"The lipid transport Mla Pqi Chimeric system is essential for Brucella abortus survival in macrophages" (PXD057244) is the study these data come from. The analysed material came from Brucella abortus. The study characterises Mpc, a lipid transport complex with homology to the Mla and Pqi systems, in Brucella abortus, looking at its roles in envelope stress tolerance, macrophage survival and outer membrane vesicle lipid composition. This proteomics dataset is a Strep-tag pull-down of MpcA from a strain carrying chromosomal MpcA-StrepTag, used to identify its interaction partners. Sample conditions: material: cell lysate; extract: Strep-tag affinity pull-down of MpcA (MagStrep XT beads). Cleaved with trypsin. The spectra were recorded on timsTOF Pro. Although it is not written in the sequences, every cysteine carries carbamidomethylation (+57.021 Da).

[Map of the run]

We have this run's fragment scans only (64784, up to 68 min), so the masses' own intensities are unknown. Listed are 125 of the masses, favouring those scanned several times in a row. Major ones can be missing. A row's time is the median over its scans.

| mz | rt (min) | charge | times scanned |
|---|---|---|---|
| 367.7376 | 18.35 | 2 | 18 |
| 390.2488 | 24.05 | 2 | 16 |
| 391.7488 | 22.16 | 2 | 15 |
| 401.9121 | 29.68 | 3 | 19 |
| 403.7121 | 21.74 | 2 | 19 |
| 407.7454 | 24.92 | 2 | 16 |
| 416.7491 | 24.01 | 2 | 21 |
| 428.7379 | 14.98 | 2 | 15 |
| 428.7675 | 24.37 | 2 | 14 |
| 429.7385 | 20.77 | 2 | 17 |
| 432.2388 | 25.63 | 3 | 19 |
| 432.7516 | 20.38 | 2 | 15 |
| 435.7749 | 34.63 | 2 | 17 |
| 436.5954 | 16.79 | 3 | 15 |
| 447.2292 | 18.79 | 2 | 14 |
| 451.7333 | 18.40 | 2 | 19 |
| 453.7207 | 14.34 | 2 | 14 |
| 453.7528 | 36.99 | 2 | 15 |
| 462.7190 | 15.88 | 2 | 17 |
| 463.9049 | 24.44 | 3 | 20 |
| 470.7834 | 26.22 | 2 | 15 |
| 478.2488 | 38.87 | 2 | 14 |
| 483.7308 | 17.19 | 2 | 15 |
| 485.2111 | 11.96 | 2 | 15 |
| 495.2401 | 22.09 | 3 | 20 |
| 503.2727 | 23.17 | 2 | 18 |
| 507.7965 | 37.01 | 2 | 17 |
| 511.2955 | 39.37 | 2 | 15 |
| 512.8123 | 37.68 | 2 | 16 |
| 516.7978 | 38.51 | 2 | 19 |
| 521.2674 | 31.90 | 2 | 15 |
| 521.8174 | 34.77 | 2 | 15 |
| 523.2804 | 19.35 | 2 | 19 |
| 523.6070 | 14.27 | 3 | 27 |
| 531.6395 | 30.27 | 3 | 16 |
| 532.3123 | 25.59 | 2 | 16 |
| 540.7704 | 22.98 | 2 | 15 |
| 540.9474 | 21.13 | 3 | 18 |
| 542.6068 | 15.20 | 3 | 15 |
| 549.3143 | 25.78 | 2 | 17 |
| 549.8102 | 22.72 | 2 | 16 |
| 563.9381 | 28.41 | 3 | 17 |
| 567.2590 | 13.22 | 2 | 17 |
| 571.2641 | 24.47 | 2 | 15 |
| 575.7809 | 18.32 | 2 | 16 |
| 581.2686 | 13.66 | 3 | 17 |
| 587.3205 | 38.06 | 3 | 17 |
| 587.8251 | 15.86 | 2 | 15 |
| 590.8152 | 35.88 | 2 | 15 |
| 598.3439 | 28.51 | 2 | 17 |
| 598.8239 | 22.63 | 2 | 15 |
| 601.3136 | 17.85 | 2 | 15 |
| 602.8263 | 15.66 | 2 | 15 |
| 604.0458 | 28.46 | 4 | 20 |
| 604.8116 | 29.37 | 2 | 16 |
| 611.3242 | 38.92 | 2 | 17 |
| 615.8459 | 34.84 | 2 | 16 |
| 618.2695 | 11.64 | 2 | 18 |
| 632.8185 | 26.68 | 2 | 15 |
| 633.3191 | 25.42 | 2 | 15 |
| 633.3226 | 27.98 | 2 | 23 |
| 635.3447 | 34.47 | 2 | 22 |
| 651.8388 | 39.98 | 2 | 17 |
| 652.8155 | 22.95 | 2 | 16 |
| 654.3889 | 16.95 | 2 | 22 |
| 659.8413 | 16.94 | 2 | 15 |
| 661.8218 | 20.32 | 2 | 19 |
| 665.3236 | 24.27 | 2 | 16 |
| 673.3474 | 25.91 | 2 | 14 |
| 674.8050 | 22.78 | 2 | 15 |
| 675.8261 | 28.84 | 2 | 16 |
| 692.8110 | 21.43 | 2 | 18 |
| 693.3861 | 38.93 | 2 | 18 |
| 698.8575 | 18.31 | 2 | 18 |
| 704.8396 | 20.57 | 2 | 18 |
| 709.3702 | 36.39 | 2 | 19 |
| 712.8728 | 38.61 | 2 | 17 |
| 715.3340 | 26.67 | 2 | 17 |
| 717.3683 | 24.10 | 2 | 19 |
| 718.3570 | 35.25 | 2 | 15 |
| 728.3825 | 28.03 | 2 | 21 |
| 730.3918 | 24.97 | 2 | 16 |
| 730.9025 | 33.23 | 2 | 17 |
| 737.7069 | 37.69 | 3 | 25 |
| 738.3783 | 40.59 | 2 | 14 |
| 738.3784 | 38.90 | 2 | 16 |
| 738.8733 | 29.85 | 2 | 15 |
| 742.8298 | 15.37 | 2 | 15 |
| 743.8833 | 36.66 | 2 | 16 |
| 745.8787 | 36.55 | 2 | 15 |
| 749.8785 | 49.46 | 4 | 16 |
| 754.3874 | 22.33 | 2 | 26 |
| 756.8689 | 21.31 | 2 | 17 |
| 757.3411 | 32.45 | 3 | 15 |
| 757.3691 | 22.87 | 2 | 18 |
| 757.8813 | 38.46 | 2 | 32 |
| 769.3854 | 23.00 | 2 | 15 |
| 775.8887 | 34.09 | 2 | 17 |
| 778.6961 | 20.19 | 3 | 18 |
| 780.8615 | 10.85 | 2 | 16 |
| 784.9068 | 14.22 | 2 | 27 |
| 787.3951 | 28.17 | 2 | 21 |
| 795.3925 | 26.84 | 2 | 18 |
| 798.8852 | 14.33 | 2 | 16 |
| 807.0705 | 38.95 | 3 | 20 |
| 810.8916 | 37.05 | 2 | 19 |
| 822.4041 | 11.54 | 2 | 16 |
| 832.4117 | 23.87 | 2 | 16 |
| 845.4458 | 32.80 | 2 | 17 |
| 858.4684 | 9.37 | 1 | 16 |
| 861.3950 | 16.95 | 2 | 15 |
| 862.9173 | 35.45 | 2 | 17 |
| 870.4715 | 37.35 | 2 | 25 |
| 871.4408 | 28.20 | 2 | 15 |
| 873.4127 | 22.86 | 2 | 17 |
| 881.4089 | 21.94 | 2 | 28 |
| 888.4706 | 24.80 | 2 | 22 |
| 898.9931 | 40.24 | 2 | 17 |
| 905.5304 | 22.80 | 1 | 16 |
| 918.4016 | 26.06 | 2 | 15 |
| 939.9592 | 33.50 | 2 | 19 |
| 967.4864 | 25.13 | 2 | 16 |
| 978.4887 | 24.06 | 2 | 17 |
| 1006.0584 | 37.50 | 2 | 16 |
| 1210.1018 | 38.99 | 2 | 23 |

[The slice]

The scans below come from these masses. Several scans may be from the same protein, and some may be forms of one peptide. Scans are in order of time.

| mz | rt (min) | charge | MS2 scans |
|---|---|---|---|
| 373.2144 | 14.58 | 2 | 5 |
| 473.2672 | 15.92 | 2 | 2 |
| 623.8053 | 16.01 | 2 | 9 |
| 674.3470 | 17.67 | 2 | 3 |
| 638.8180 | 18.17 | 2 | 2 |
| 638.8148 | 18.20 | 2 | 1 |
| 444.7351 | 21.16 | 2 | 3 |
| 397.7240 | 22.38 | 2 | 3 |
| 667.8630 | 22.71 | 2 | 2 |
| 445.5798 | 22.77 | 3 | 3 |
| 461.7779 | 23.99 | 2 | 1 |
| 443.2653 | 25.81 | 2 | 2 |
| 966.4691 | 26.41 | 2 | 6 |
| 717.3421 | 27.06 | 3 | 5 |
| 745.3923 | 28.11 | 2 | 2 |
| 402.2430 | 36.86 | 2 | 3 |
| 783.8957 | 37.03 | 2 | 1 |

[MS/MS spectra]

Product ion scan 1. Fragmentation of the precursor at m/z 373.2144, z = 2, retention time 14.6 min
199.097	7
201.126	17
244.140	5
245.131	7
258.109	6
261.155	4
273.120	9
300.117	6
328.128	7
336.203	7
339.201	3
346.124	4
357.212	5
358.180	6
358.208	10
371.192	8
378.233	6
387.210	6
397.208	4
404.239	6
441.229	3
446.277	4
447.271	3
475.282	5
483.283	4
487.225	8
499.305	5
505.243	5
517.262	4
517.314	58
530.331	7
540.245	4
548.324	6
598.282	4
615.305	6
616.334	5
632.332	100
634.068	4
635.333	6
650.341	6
Proposed sequence: IDAALSR
Conf.: 0.95
From: RNA polymerase-binding transcription factor DksA (dksA, Q57D94)
Ions assigned: 201.126 a2, 244.140 y2-H2O, 258.109 internal DAA, 358.208 y3-NH3, 371.192 b4, 446.277 y4, 499.305 y5-H2O, 517.314 y5, 615.305 y6-NH3, 632.332 y6

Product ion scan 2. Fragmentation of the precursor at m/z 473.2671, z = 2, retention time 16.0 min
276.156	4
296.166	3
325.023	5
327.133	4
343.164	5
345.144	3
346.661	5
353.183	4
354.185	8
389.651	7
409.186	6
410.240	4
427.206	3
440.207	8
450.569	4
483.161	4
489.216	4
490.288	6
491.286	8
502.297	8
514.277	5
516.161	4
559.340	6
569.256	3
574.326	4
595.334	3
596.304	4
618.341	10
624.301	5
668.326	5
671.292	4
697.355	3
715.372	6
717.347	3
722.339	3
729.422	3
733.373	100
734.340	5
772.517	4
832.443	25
Proposed sequence: LVDQTLEK
Conf.: 0.99
From: Oxidoreductase, short-chain dehydrogenase/reductase family (BruAb1_0734, Q57E26)
Ions assigned: 276.156 y2, 343.164 internal VDQ, 345.144 internal DQT, 490.288 y4, 618.341 y5, 733.373 y6, 832.443 y7

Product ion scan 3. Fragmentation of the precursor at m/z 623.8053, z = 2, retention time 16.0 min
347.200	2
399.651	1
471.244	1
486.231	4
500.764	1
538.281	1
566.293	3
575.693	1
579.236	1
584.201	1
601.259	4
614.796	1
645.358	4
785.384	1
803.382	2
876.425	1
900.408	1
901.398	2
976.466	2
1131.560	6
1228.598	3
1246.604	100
Proposed sequence: not identified

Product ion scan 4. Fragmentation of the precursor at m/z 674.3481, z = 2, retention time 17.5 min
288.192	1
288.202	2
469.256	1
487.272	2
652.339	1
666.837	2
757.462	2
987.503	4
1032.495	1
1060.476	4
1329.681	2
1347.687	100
Proposed sequence: ASSETDRAIELR
Conf.: 0.90
From: RNA polymerase-binding transcription factor DksA (dksA, Q57D94)
Ions assigned: 288.202 y2, 487.272 y8++, 757.462 y6, 1032.495 a10, 1060.476 b10, 1347.687 prec

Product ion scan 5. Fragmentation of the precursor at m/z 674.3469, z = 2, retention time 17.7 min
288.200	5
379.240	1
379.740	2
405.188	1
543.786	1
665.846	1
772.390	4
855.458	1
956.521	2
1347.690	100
Proposed sequence: ASSETDRAIELR
Conf.: 0.60
From: RNA polymerase-binding transcription factor DksA (dksA, Q57D94), if the peptide is right
Ions assigned: 288.200 y2, 379.240 y6++, 665.846 prec-NH3++, 855.458 y7-NH3, 956.521 y8-NH3, 1347.690 prec

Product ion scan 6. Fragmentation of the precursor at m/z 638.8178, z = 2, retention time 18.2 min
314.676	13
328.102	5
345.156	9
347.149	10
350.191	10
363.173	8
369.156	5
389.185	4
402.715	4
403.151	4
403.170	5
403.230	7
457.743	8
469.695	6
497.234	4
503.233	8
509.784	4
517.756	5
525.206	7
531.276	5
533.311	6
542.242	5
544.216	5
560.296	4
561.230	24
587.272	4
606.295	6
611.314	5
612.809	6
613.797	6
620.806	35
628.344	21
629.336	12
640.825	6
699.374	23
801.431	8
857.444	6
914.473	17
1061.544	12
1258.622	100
Proposed sequence: QSFGGTAPQEVR
Conf.: 0.99
From: Argininosuccinate lyase (argH, Q57AS3)
Ions assigned: 345.156 b3-H2O, 350.191 y6++, 363.173 b3, 403.230 y3, 457.743 y9++, 531.276 y10++, 561.230 b6-NH3, 611.314 y5-NH3, 628.344 y5, 699.374 y6, 857.444 y8, 914.473 y9, 1061.544 y10

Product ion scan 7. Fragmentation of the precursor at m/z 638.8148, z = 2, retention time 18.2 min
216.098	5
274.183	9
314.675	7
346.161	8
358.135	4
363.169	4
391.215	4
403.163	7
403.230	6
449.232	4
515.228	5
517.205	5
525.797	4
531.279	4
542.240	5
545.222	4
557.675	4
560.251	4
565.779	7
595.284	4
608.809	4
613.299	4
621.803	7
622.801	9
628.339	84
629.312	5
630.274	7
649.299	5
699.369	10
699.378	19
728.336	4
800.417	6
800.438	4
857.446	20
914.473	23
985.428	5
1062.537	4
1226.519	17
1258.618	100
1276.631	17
Same precursor as scan 6 and at about the same time. Recurring here: that scan's b3, y3, y5, y6, y8 and y9.
Proposed sequence: QSFGGTAPQEVR
Conf.: 0.99
From: Argininosuccinate lyase (argH, Q57AS3)
Ions assigned: 216.098 b2, 274.183 y2, 363.169 b3, 403.163 b4-NH3, 403.230 y3, 449.232 y9-NH3++, 531.279 y4, 560.251 b6-H2O, 565.779 y11-H2O++, 628.339 y5, 649.299 b7, 699.378 y6, 728.336 b8-H2O, 800.417 y7, 857.446 y8, 914.473 y9, 985.428 b10-H2O, 1276.631 prec

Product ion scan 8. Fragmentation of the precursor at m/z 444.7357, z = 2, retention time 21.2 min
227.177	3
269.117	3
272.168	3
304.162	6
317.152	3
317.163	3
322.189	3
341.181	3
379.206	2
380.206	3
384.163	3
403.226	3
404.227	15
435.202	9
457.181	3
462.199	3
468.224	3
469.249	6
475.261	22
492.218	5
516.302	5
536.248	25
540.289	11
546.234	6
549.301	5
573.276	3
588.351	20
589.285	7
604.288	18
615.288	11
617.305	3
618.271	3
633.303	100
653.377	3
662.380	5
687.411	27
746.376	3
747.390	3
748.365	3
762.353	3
Proposed sequence: AALPTMER
Conf.: 0.99
From: Hypothetical lipoprotein (BruAb1_0851, Q57DR7)
Ions assigned: 304.162 y2, 317.152 y5++, 435.202 y3, 536.248 y4, 615.288 y5-H2O, 633.303 y5, 746.376 y6

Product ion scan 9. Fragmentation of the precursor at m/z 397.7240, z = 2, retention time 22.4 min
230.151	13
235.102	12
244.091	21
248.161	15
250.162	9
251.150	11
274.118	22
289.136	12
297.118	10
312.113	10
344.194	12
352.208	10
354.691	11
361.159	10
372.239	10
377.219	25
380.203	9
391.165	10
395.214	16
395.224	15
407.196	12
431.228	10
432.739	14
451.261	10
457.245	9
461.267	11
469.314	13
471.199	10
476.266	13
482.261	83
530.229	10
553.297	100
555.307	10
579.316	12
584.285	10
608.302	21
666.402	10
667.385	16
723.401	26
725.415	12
Proposed sequence: AGLASFTK
Conf.: 0.99
From: Oxidoreductase, short-chain dehydrogenase/reductase family (BruAb1_0734, Q57E26)
Ions assigned: 230.151 y2-H2O, 248.161 y2, 377.219 y3-H2O, 395.224 y3, 482.261 y4, 553.297 y5, 723.401 y7

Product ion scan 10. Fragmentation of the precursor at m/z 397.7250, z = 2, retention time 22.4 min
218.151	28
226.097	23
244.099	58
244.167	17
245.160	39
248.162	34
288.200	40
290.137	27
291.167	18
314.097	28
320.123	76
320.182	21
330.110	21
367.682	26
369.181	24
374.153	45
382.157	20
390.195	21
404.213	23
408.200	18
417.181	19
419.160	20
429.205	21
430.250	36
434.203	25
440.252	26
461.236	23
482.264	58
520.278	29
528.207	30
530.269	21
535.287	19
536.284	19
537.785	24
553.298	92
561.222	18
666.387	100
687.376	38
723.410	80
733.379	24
The same precursor as scan 9 and at about the same time. Shared peaks include scan 9's y2, y4, y5 and y7.
Proposed sequence: AGLASFTK
Conf.: 0.99
From: Oxidoreductase, short-chain dehydrogenase/reductase family (BruAb1_0734, Q57E26)
Ions assigned: 248.162 y2, 482.264 y4, 535.287 y5-H2O, 553.298 y5, 666.387 y6, 723.410 y7

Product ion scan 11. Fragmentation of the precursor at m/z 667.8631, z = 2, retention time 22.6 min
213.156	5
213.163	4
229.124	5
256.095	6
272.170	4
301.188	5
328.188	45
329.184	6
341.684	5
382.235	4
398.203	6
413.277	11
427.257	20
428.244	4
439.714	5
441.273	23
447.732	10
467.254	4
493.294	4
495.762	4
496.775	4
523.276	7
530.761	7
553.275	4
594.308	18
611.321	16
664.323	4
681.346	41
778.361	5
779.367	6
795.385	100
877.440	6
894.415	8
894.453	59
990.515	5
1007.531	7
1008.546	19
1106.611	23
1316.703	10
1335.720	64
Proposed sequence: IDVLVNSAGHGPR
Conf.: 0.99
From: Oxidoreductase, short-chain dehydrogenase/reductase family (BruAb1_0734, Q57E26)
Ions assigned: 272.170 y2, 328.188 b3, 398.203 y8++, 413.277 a4, 427.257 internal DVLV, 441.273 b4, 447.732 y9++, 495.762 y10-NH3++, 523.276 y5, 594.308 y6, 611.321 y12++, 664.323 y7-NH3, 681.346 y7, 778.361 y8-NH3, 795.385 y8, 877.440 y9-NH3, 894.453 y9, 990.515 y10-NH3, 1007.531 y10, 1106.611 y11

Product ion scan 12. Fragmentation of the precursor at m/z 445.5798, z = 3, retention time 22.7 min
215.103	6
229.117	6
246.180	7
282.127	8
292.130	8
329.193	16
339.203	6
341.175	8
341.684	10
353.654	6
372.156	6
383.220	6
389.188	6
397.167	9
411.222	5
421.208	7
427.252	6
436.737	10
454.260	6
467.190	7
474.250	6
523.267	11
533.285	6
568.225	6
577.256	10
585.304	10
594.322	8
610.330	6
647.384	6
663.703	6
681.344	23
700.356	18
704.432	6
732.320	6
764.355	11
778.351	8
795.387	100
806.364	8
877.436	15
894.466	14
Same neutral mass as scan 11, at another charge and at about the same time. Recurring here: scan 11's y5, y6, y7, y8 and y9.
Proposed sequence: IDVLVNSAGHGPR
Conf.: 0.99
From: Oxidoreductase, short-chain dehydrogenase/reductase family (BruAb1_0734, Q57E26)
Ions assigned: 215.103 internal DV, 229.117 b2, 329.193 y3, 341.175 y7++, 389.188 y8-H2O++, 523.267 y5, 594.322 y6, 681.344 y7, 778.351 y8-NH3, 795.387 y8, 877.436 y9-NH3, 894.466 y9

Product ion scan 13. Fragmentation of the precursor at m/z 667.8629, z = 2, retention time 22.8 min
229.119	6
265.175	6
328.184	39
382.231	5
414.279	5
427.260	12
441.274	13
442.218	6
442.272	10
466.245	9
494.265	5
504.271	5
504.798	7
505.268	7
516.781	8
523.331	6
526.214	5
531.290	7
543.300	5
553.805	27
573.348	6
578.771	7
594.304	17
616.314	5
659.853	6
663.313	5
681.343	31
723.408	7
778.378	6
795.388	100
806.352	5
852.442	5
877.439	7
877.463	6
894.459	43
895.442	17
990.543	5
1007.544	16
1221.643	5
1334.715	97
Same precursor as scan 11 and at about the same time. Recurring here: scan 11's b3, b4, y6, y7, y8, y9 and y10.
Proposed sequence: IDVLVNSAGHGPR
Conf.: 0.99
From: Oxidoreductase, short-chain dehydrogenase/reductase family (BruAb1_0734, Q57E26)
Ions assigned: 229.119 b2, 328.184 b3, 441.274 b4, 466.245 y4, 504.271 y10++, 553.805 y11++, 594.304 y6, 681.343 y7, 723.408 b7-H2O, 795.388 y8, 852.442 b9-NH3, 877.439 y9-NH3, 894.459 y9, 1007.544 y10, 1221.643 y12, 1334.715 prec

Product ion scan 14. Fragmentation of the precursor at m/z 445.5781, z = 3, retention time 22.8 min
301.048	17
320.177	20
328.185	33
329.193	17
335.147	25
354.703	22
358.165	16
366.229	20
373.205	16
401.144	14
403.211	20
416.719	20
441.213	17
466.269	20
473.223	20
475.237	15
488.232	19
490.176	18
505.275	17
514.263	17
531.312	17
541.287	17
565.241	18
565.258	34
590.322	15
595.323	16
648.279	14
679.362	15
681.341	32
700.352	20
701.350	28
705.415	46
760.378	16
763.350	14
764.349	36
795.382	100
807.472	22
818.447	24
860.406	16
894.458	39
Same neutral mass as scan 11, in a different charge state and at about the same time. Recurring here: scan 11's b3, y7, y8 and y9.
Proposed sequence: IDVLVNSAGHGPR
Conf.: 0.90
From: Oxidoreductase, short-chain dehydrogenase/reductase family (BruAb1_0734, Q57E26)
Ions assigned: 328.185 b3, 329.193 y3, 681.341 y7, 795.382 y8, 894.458 y9

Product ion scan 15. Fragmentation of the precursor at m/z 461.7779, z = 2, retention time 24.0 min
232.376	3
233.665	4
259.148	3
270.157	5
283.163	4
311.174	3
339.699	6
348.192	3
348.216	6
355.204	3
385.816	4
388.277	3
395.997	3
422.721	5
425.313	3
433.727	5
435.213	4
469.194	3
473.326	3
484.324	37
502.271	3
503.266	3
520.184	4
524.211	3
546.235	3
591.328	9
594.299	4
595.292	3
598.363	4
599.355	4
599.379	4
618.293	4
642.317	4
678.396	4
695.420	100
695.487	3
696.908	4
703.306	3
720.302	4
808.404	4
Proposed sequence: GAVPNPVIR
Conf.: 0.90
From: Protein NrdI (nrdI, Q577C7)
Ions assigned: 311.174 internal VPN, 339.699 y6-NH3++, 348.216 y6++, 484.324 y4, 598.363 y5, 678.396 y6-NH3, 695.420 y6

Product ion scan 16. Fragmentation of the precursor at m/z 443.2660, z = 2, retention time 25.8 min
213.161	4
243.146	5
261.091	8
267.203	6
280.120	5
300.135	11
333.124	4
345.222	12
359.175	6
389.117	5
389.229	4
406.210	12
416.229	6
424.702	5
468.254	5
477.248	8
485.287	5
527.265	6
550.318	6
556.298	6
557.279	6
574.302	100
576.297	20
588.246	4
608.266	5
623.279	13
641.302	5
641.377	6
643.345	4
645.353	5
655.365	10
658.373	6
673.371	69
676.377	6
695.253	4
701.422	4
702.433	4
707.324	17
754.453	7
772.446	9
Proposed sequence: LVVPAMQK
Conf.: 0.99
From: Oxidoreductase, short-chain dehydrogenase/reductase family (BruAb1_0734, Q57E26)
Ions assigned: 213.161 b2, 406.210 y3, 477.248 y4, 557.279 y5-NH3, 574.302 y5, 673.371 y6, 772.446 y7

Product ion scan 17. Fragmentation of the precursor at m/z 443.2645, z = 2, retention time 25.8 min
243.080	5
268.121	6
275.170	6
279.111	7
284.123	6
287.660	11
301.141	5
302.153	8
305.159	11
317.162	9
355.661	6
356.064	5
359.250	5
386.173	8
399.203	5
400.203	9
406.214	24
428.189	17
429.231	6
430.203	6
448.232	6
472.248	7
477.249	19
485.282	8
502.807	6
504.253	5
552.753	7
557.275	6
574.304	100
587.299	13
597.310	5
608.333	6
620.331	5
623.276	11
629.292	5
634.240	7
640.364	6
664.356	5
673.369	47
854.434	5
The same precursor as scan 16 and at about the same time. Recurring here: that scan's y3, y4, y5 and y6.
Proposed sequence: LVVPAMQK
Conf.: 0.99
From: Oxidoreductase, short-chain dehydrogenase/reductase family (BruAb1_0734, Q57E26)
Ions assigned: 275.170 y2, 287.660 y5++, 406.214 y3, 477.249 y4, 557.275 y5-NH3, 574.304 y5, 673.369 y6

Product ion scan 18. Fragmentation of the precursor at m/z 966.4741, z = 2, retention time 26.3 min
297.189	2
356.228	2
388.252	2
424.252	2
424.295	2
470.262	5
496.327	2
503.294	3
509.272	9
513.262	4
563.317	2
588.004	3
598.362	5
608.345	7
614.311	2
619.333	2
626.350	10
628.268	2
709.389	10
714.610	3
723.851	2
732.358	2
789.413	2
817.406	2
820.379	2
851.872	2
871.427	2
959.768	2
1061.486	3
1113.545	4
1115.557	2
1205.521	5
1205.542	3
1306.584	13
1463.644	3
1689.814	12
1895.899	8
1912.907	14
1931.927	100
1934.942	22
Proposed sequence: ELGGIGVTGSNQSNDDLQK
Conf.: 0.90
From: Oxidoreductase, short-chain dehydrogenase/reductase family (BruAb1_0734, Q57E26)
Ions assigned: 388.252 y3, 470.262 b5, 509.272 b6-H2O, 608.345 b7-H2O, 626.350 b7, 709.389 b8-H2O, 732.358 y6, 1061.486 y9, 1113.545 b12, 1205.542 y11, 1306.584 y12, 1689.814 y17, 1931.927 prec

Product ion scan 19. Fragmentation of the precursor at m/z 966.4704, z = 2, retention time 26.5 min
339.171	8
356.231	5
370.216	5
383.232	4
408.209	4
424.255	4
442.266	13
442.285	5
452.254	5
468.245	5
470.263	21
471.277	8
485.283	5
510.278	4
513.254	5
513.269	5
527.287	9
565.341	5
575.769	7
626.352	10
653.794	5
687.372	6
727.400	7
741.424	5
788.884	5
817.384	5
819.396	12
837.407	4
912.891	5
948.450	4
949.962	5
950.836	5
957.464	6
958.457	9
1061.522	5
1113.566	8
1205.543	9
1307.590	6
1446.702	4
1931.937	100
Same precursor as scan 18 and at about the same time. Shared peaks include that scan's b5, b7, b12 and y11.
Proposed sequence: ELGGIGVTGSNQSNDDLQK
Conf.: 0.90
From: Oxidoreductase, short-chain dehydrogenase/reductase family (BruAb1_0734, Q57E26)
Ions assigned: 339.171 b4-H2O, 442.266 a5, 452.254 b5-H2O, 470.263 b5, 527.287 b6, 626.352 b7, 653.794 y12++, 727.400 b8, 819.396 y7, 957.464 prec-H2O++, 1113.566 b12, 1205.543 y11, 1931.937 prec

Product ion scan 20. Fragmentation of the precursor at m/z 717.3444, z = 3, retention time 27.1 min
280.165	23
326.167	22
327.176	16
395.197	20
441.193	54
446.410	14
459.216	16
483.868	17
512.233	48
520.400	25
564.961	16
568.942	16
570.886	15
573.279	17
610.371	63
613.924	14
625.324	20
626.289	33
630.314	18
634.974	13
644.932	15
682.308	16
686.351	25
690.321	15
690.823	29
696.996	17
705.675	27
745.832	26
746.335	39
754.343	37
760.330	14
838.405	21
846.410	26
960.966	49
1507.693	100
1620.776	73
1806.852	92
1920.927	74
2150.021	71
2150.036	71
Proposed sequence: ETLDALQQENANHPDLADR
Conf.: 0.90
From: RNA polymerase-binding transcription factor DksA (dksA, Q57D94)
Ions assigned: 326.167 b3-H2O, 441.193 b4-H2O, 459.216 b4, 512.233 b5-H2O, 625.324 b6-H2O, 626.289 y11++, 686.351 y6, 690.321 y12++, 745.832 y13-NH3++, 746.335 y13-NH3++ M+1, 754.343 y13++, 846.410 y15++, 1507.693 y13, 1620.776 y14, 1806.852 y16, 2150.021 prec

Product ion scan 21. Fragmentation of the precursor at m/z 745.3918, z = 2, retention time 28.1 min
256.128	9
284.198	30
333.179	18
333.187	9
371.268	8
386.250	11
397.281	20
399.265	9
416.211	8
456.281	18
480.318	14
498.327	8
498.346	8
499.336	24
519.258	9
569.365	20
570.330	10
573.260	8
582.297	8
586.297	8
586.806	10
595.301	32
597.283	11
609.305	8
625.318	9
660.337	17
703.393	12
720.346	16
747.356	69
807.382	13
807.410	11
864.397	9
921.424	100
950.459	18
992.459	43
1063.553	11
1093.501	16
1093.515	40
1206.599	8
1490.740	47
Proposed sequence: VAIITAGGSGMGAASAR
Conf.: 0.99
From: Oxidoreductase, short-chain dehydrogenase/reductase family (BruAb1_0734, Q57E26)
Ions assigned: 284.198 b3, 333.187 y3, 397.281 b4, 480.318 b5-H2O, 498.327 b5, 569.365 b6, 660.337 y15++, 720.346 y8, 807.382 y9, 864.397 y10, 921.424 y11, 992.459 y12, 1093.501 y13, 1206.599 y14

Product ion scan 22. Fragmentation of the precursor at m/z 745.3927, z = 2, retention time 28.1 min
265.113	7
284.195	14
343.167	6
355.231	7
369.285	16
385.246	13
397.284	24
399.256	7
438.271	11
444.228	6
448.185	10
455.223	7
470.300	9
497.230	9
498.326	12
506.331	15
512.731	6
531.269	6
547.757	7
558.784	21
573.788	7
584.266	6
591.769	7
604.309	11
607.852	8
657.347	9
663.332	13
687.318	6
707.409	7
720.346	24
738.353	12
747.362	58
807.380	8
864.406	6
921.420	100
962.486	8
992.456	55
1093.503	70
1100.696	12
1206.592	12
The same precursor as scan 21 and at about the same time. The peaks in common include that scan's b5, y8, y9, y10, y11, y12, y13 and y14.
Proposed sequence: VAIITAGGSGMGAASAR
Conf.: 0.99
From: Oxidoreductase, short-chain dehydrogenase/reductase family (BruAb1_0734, Q57E26)
Ions assigned: 284.195 b3, 369.285 a4, 397.284 b4, 498.326 b5, 663.332 y7, 720.346 y8, 807.380 y9, 864.406 y10, 921.420 y11, 992.456 y12, 1093.503 y13, 1206.592 y14

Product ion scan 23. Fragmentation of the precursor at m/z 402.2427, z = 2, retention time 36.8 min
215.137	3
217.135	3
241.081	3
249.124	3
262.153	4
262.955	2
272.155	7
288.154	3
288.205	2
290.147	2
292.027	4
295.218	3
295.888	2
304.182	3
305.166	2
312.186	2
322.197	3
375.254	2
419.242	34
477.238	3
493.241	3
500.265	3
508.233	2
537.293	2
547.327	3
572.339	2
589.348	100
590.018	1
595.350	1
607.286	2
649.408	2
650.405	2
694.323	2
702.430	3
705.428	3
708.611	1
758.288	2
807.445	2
Proposed sequence: TLGLPFR
Conf.: 0.95
From: Argininosuccinate lyase (argH, Q57AS3)
Ions assigned: 215.137 b2, 272.155 b3, 305.166 y2-NH3, 419.242 y3, 589.348 y5, 702.430 y6

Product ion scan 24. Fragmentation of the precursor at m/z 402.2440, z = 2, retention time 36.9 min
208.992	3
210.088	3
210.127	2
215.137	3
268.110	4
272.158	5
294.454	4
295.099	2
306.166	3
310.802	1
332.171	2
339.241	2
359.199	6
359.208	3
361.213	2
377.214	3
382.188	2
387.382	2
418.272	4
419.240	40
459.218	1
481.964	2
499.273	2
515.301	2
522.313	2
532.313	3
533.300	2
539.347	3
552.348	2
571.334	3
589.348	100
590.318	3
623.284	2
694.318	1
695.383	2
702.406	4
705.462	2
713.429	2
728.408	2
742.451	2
The same precursor as scan 23 and at about the same time. The peaks in common include scan 23's b2, b3, y3 and y5.
Proposed sequence: TLGLPFR
Conf.: 0.75
From: Argininosuccinate lyase (argH, Q57AS3), if the peptide is right
Ions assigned: 215.137 b2, 272.158 b3, 419.240 y3, 515.301 y4-NH3, 589.348 y5

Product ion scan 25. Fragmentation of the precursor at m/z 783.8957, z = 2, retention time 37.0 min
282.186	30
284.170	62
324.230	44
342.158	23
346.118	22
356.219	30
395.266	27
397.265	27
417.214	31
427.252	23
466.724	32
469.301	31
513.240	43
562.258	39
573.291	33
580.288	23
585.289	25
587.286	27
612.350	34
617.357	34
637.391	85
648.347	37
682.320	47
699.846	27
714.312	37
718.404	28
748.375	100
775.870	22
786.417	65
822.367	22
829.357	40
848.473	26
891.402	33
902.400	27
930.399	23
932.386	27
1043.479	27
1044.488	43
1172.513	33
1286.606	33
Proposed sequence: APILEITDEDWHK
Conf.: 0.99
From: Oxidoreductase, short-chain dehydrogenase/reductase family (BruAb1_0734, Q57E26)
Ions assigned: 282.186 b3, 284.170 y2, 324.230 internal PIL, 356.219 internal ILE, 395.266 b4, 469.301 internal ILEI, 513.240 y8-H2O++, 585.289 y4, 637.391 b6, 699.846 y11++, 714.312 y5, 748.375 y12++, 829.357 y6, 930.399 y7, 1043.479 y8, 1172.513 y9

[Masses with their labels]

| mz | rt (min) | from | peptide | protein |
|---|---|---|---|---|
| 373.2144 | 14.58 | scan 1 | IDAALSR | dksA |
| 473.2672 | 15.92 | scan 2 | LVDQTLEK | Oxidoreductase, short-chain dehydrogenase/reductase family (Q57E26) |
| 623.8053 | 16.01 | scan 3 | no label | - |
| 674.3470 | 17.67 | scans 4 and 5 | ASSETDRAIELR | dksA |
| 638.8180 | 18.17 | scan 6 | QSFGGTAPQEVR | argH |
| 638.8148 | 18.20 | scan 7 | QSFGGTAPQEVR | argH |
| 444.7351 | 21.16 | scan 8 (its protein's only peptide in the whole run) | AALPTMER | Hypothetical lipoprotein (Q57DR7) (rests on one peptide) |
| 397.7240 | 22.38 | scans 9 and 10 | AGLASFTK | Oxidoreductase, short-chain dehydrogenase/reductase family (Q57E26) |
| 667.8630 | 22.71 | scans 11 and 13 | IDVLVNSAGHGPR | Oxidoreductase, short-chain dehydrogenase/reductase family (Q57E26) |
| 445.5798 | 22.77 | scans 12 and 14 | IDVLVNSAGHGPR | Oxidoreductase, short-chain dehydrogenase/reductase family (Q57E26) |
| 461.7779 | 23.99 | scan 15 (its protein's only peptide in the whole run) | GAVPNPVIR | nrdI (rests on one peptide) |
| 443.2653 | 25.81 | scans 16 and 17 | LVVPAMQK | Oxidoreductase, short-chain dehydrogenase/reductase family (Q57E26) |
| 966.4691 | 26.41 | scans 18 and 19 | ELGGIGVTGSNQSNDDLQK | Oxidoreductase, short-chain dehydrogenase/reductase family (Q57E26) |
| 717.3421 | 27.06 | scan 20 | ETLDALQQENANHPDLADR | dksA |
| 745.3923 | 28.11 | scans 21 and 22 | VAIITAGGSGMGAASAR | Oxidoreductase, short-chain dehydrogenase/reductase family (Q57E26) |
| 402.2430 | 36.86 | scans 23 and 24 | TLGLPFR | argH |
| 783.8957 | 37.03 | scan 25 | APILEITDEDWHK | Oxidoreductase, short-chain dehydrogenase/reductase family (Q57E26) |

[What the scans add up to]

- Scans 1, 4 and 20: 3 peptides of RNA polymerase-binding transcription factor DksA (dksA, Q57D94). These scans cover residues 43-73 and 85-91 of its 138 residues. Scan 5 may belong here too.
- Scans 2, 9, 10, 11, 12, 13, 14, 16, 17, 18, 19, 21, 22 and 25: 7 peptides of Oxidoreductase, short-chain dehydrogenase/reductase family (BruAb1_0734, Q57E26). These scans cover residues 6-22, 46-72, 76-101, 116-123 and 152-159 of its 234 residues.
- Scans 6, 7 and 23: 2 peptides of Argininosuccinate lyase (argH, Q57AS3). These scans cover residues 383-389 and 442-453 of its 466 residues. Scan 24 may belong here too.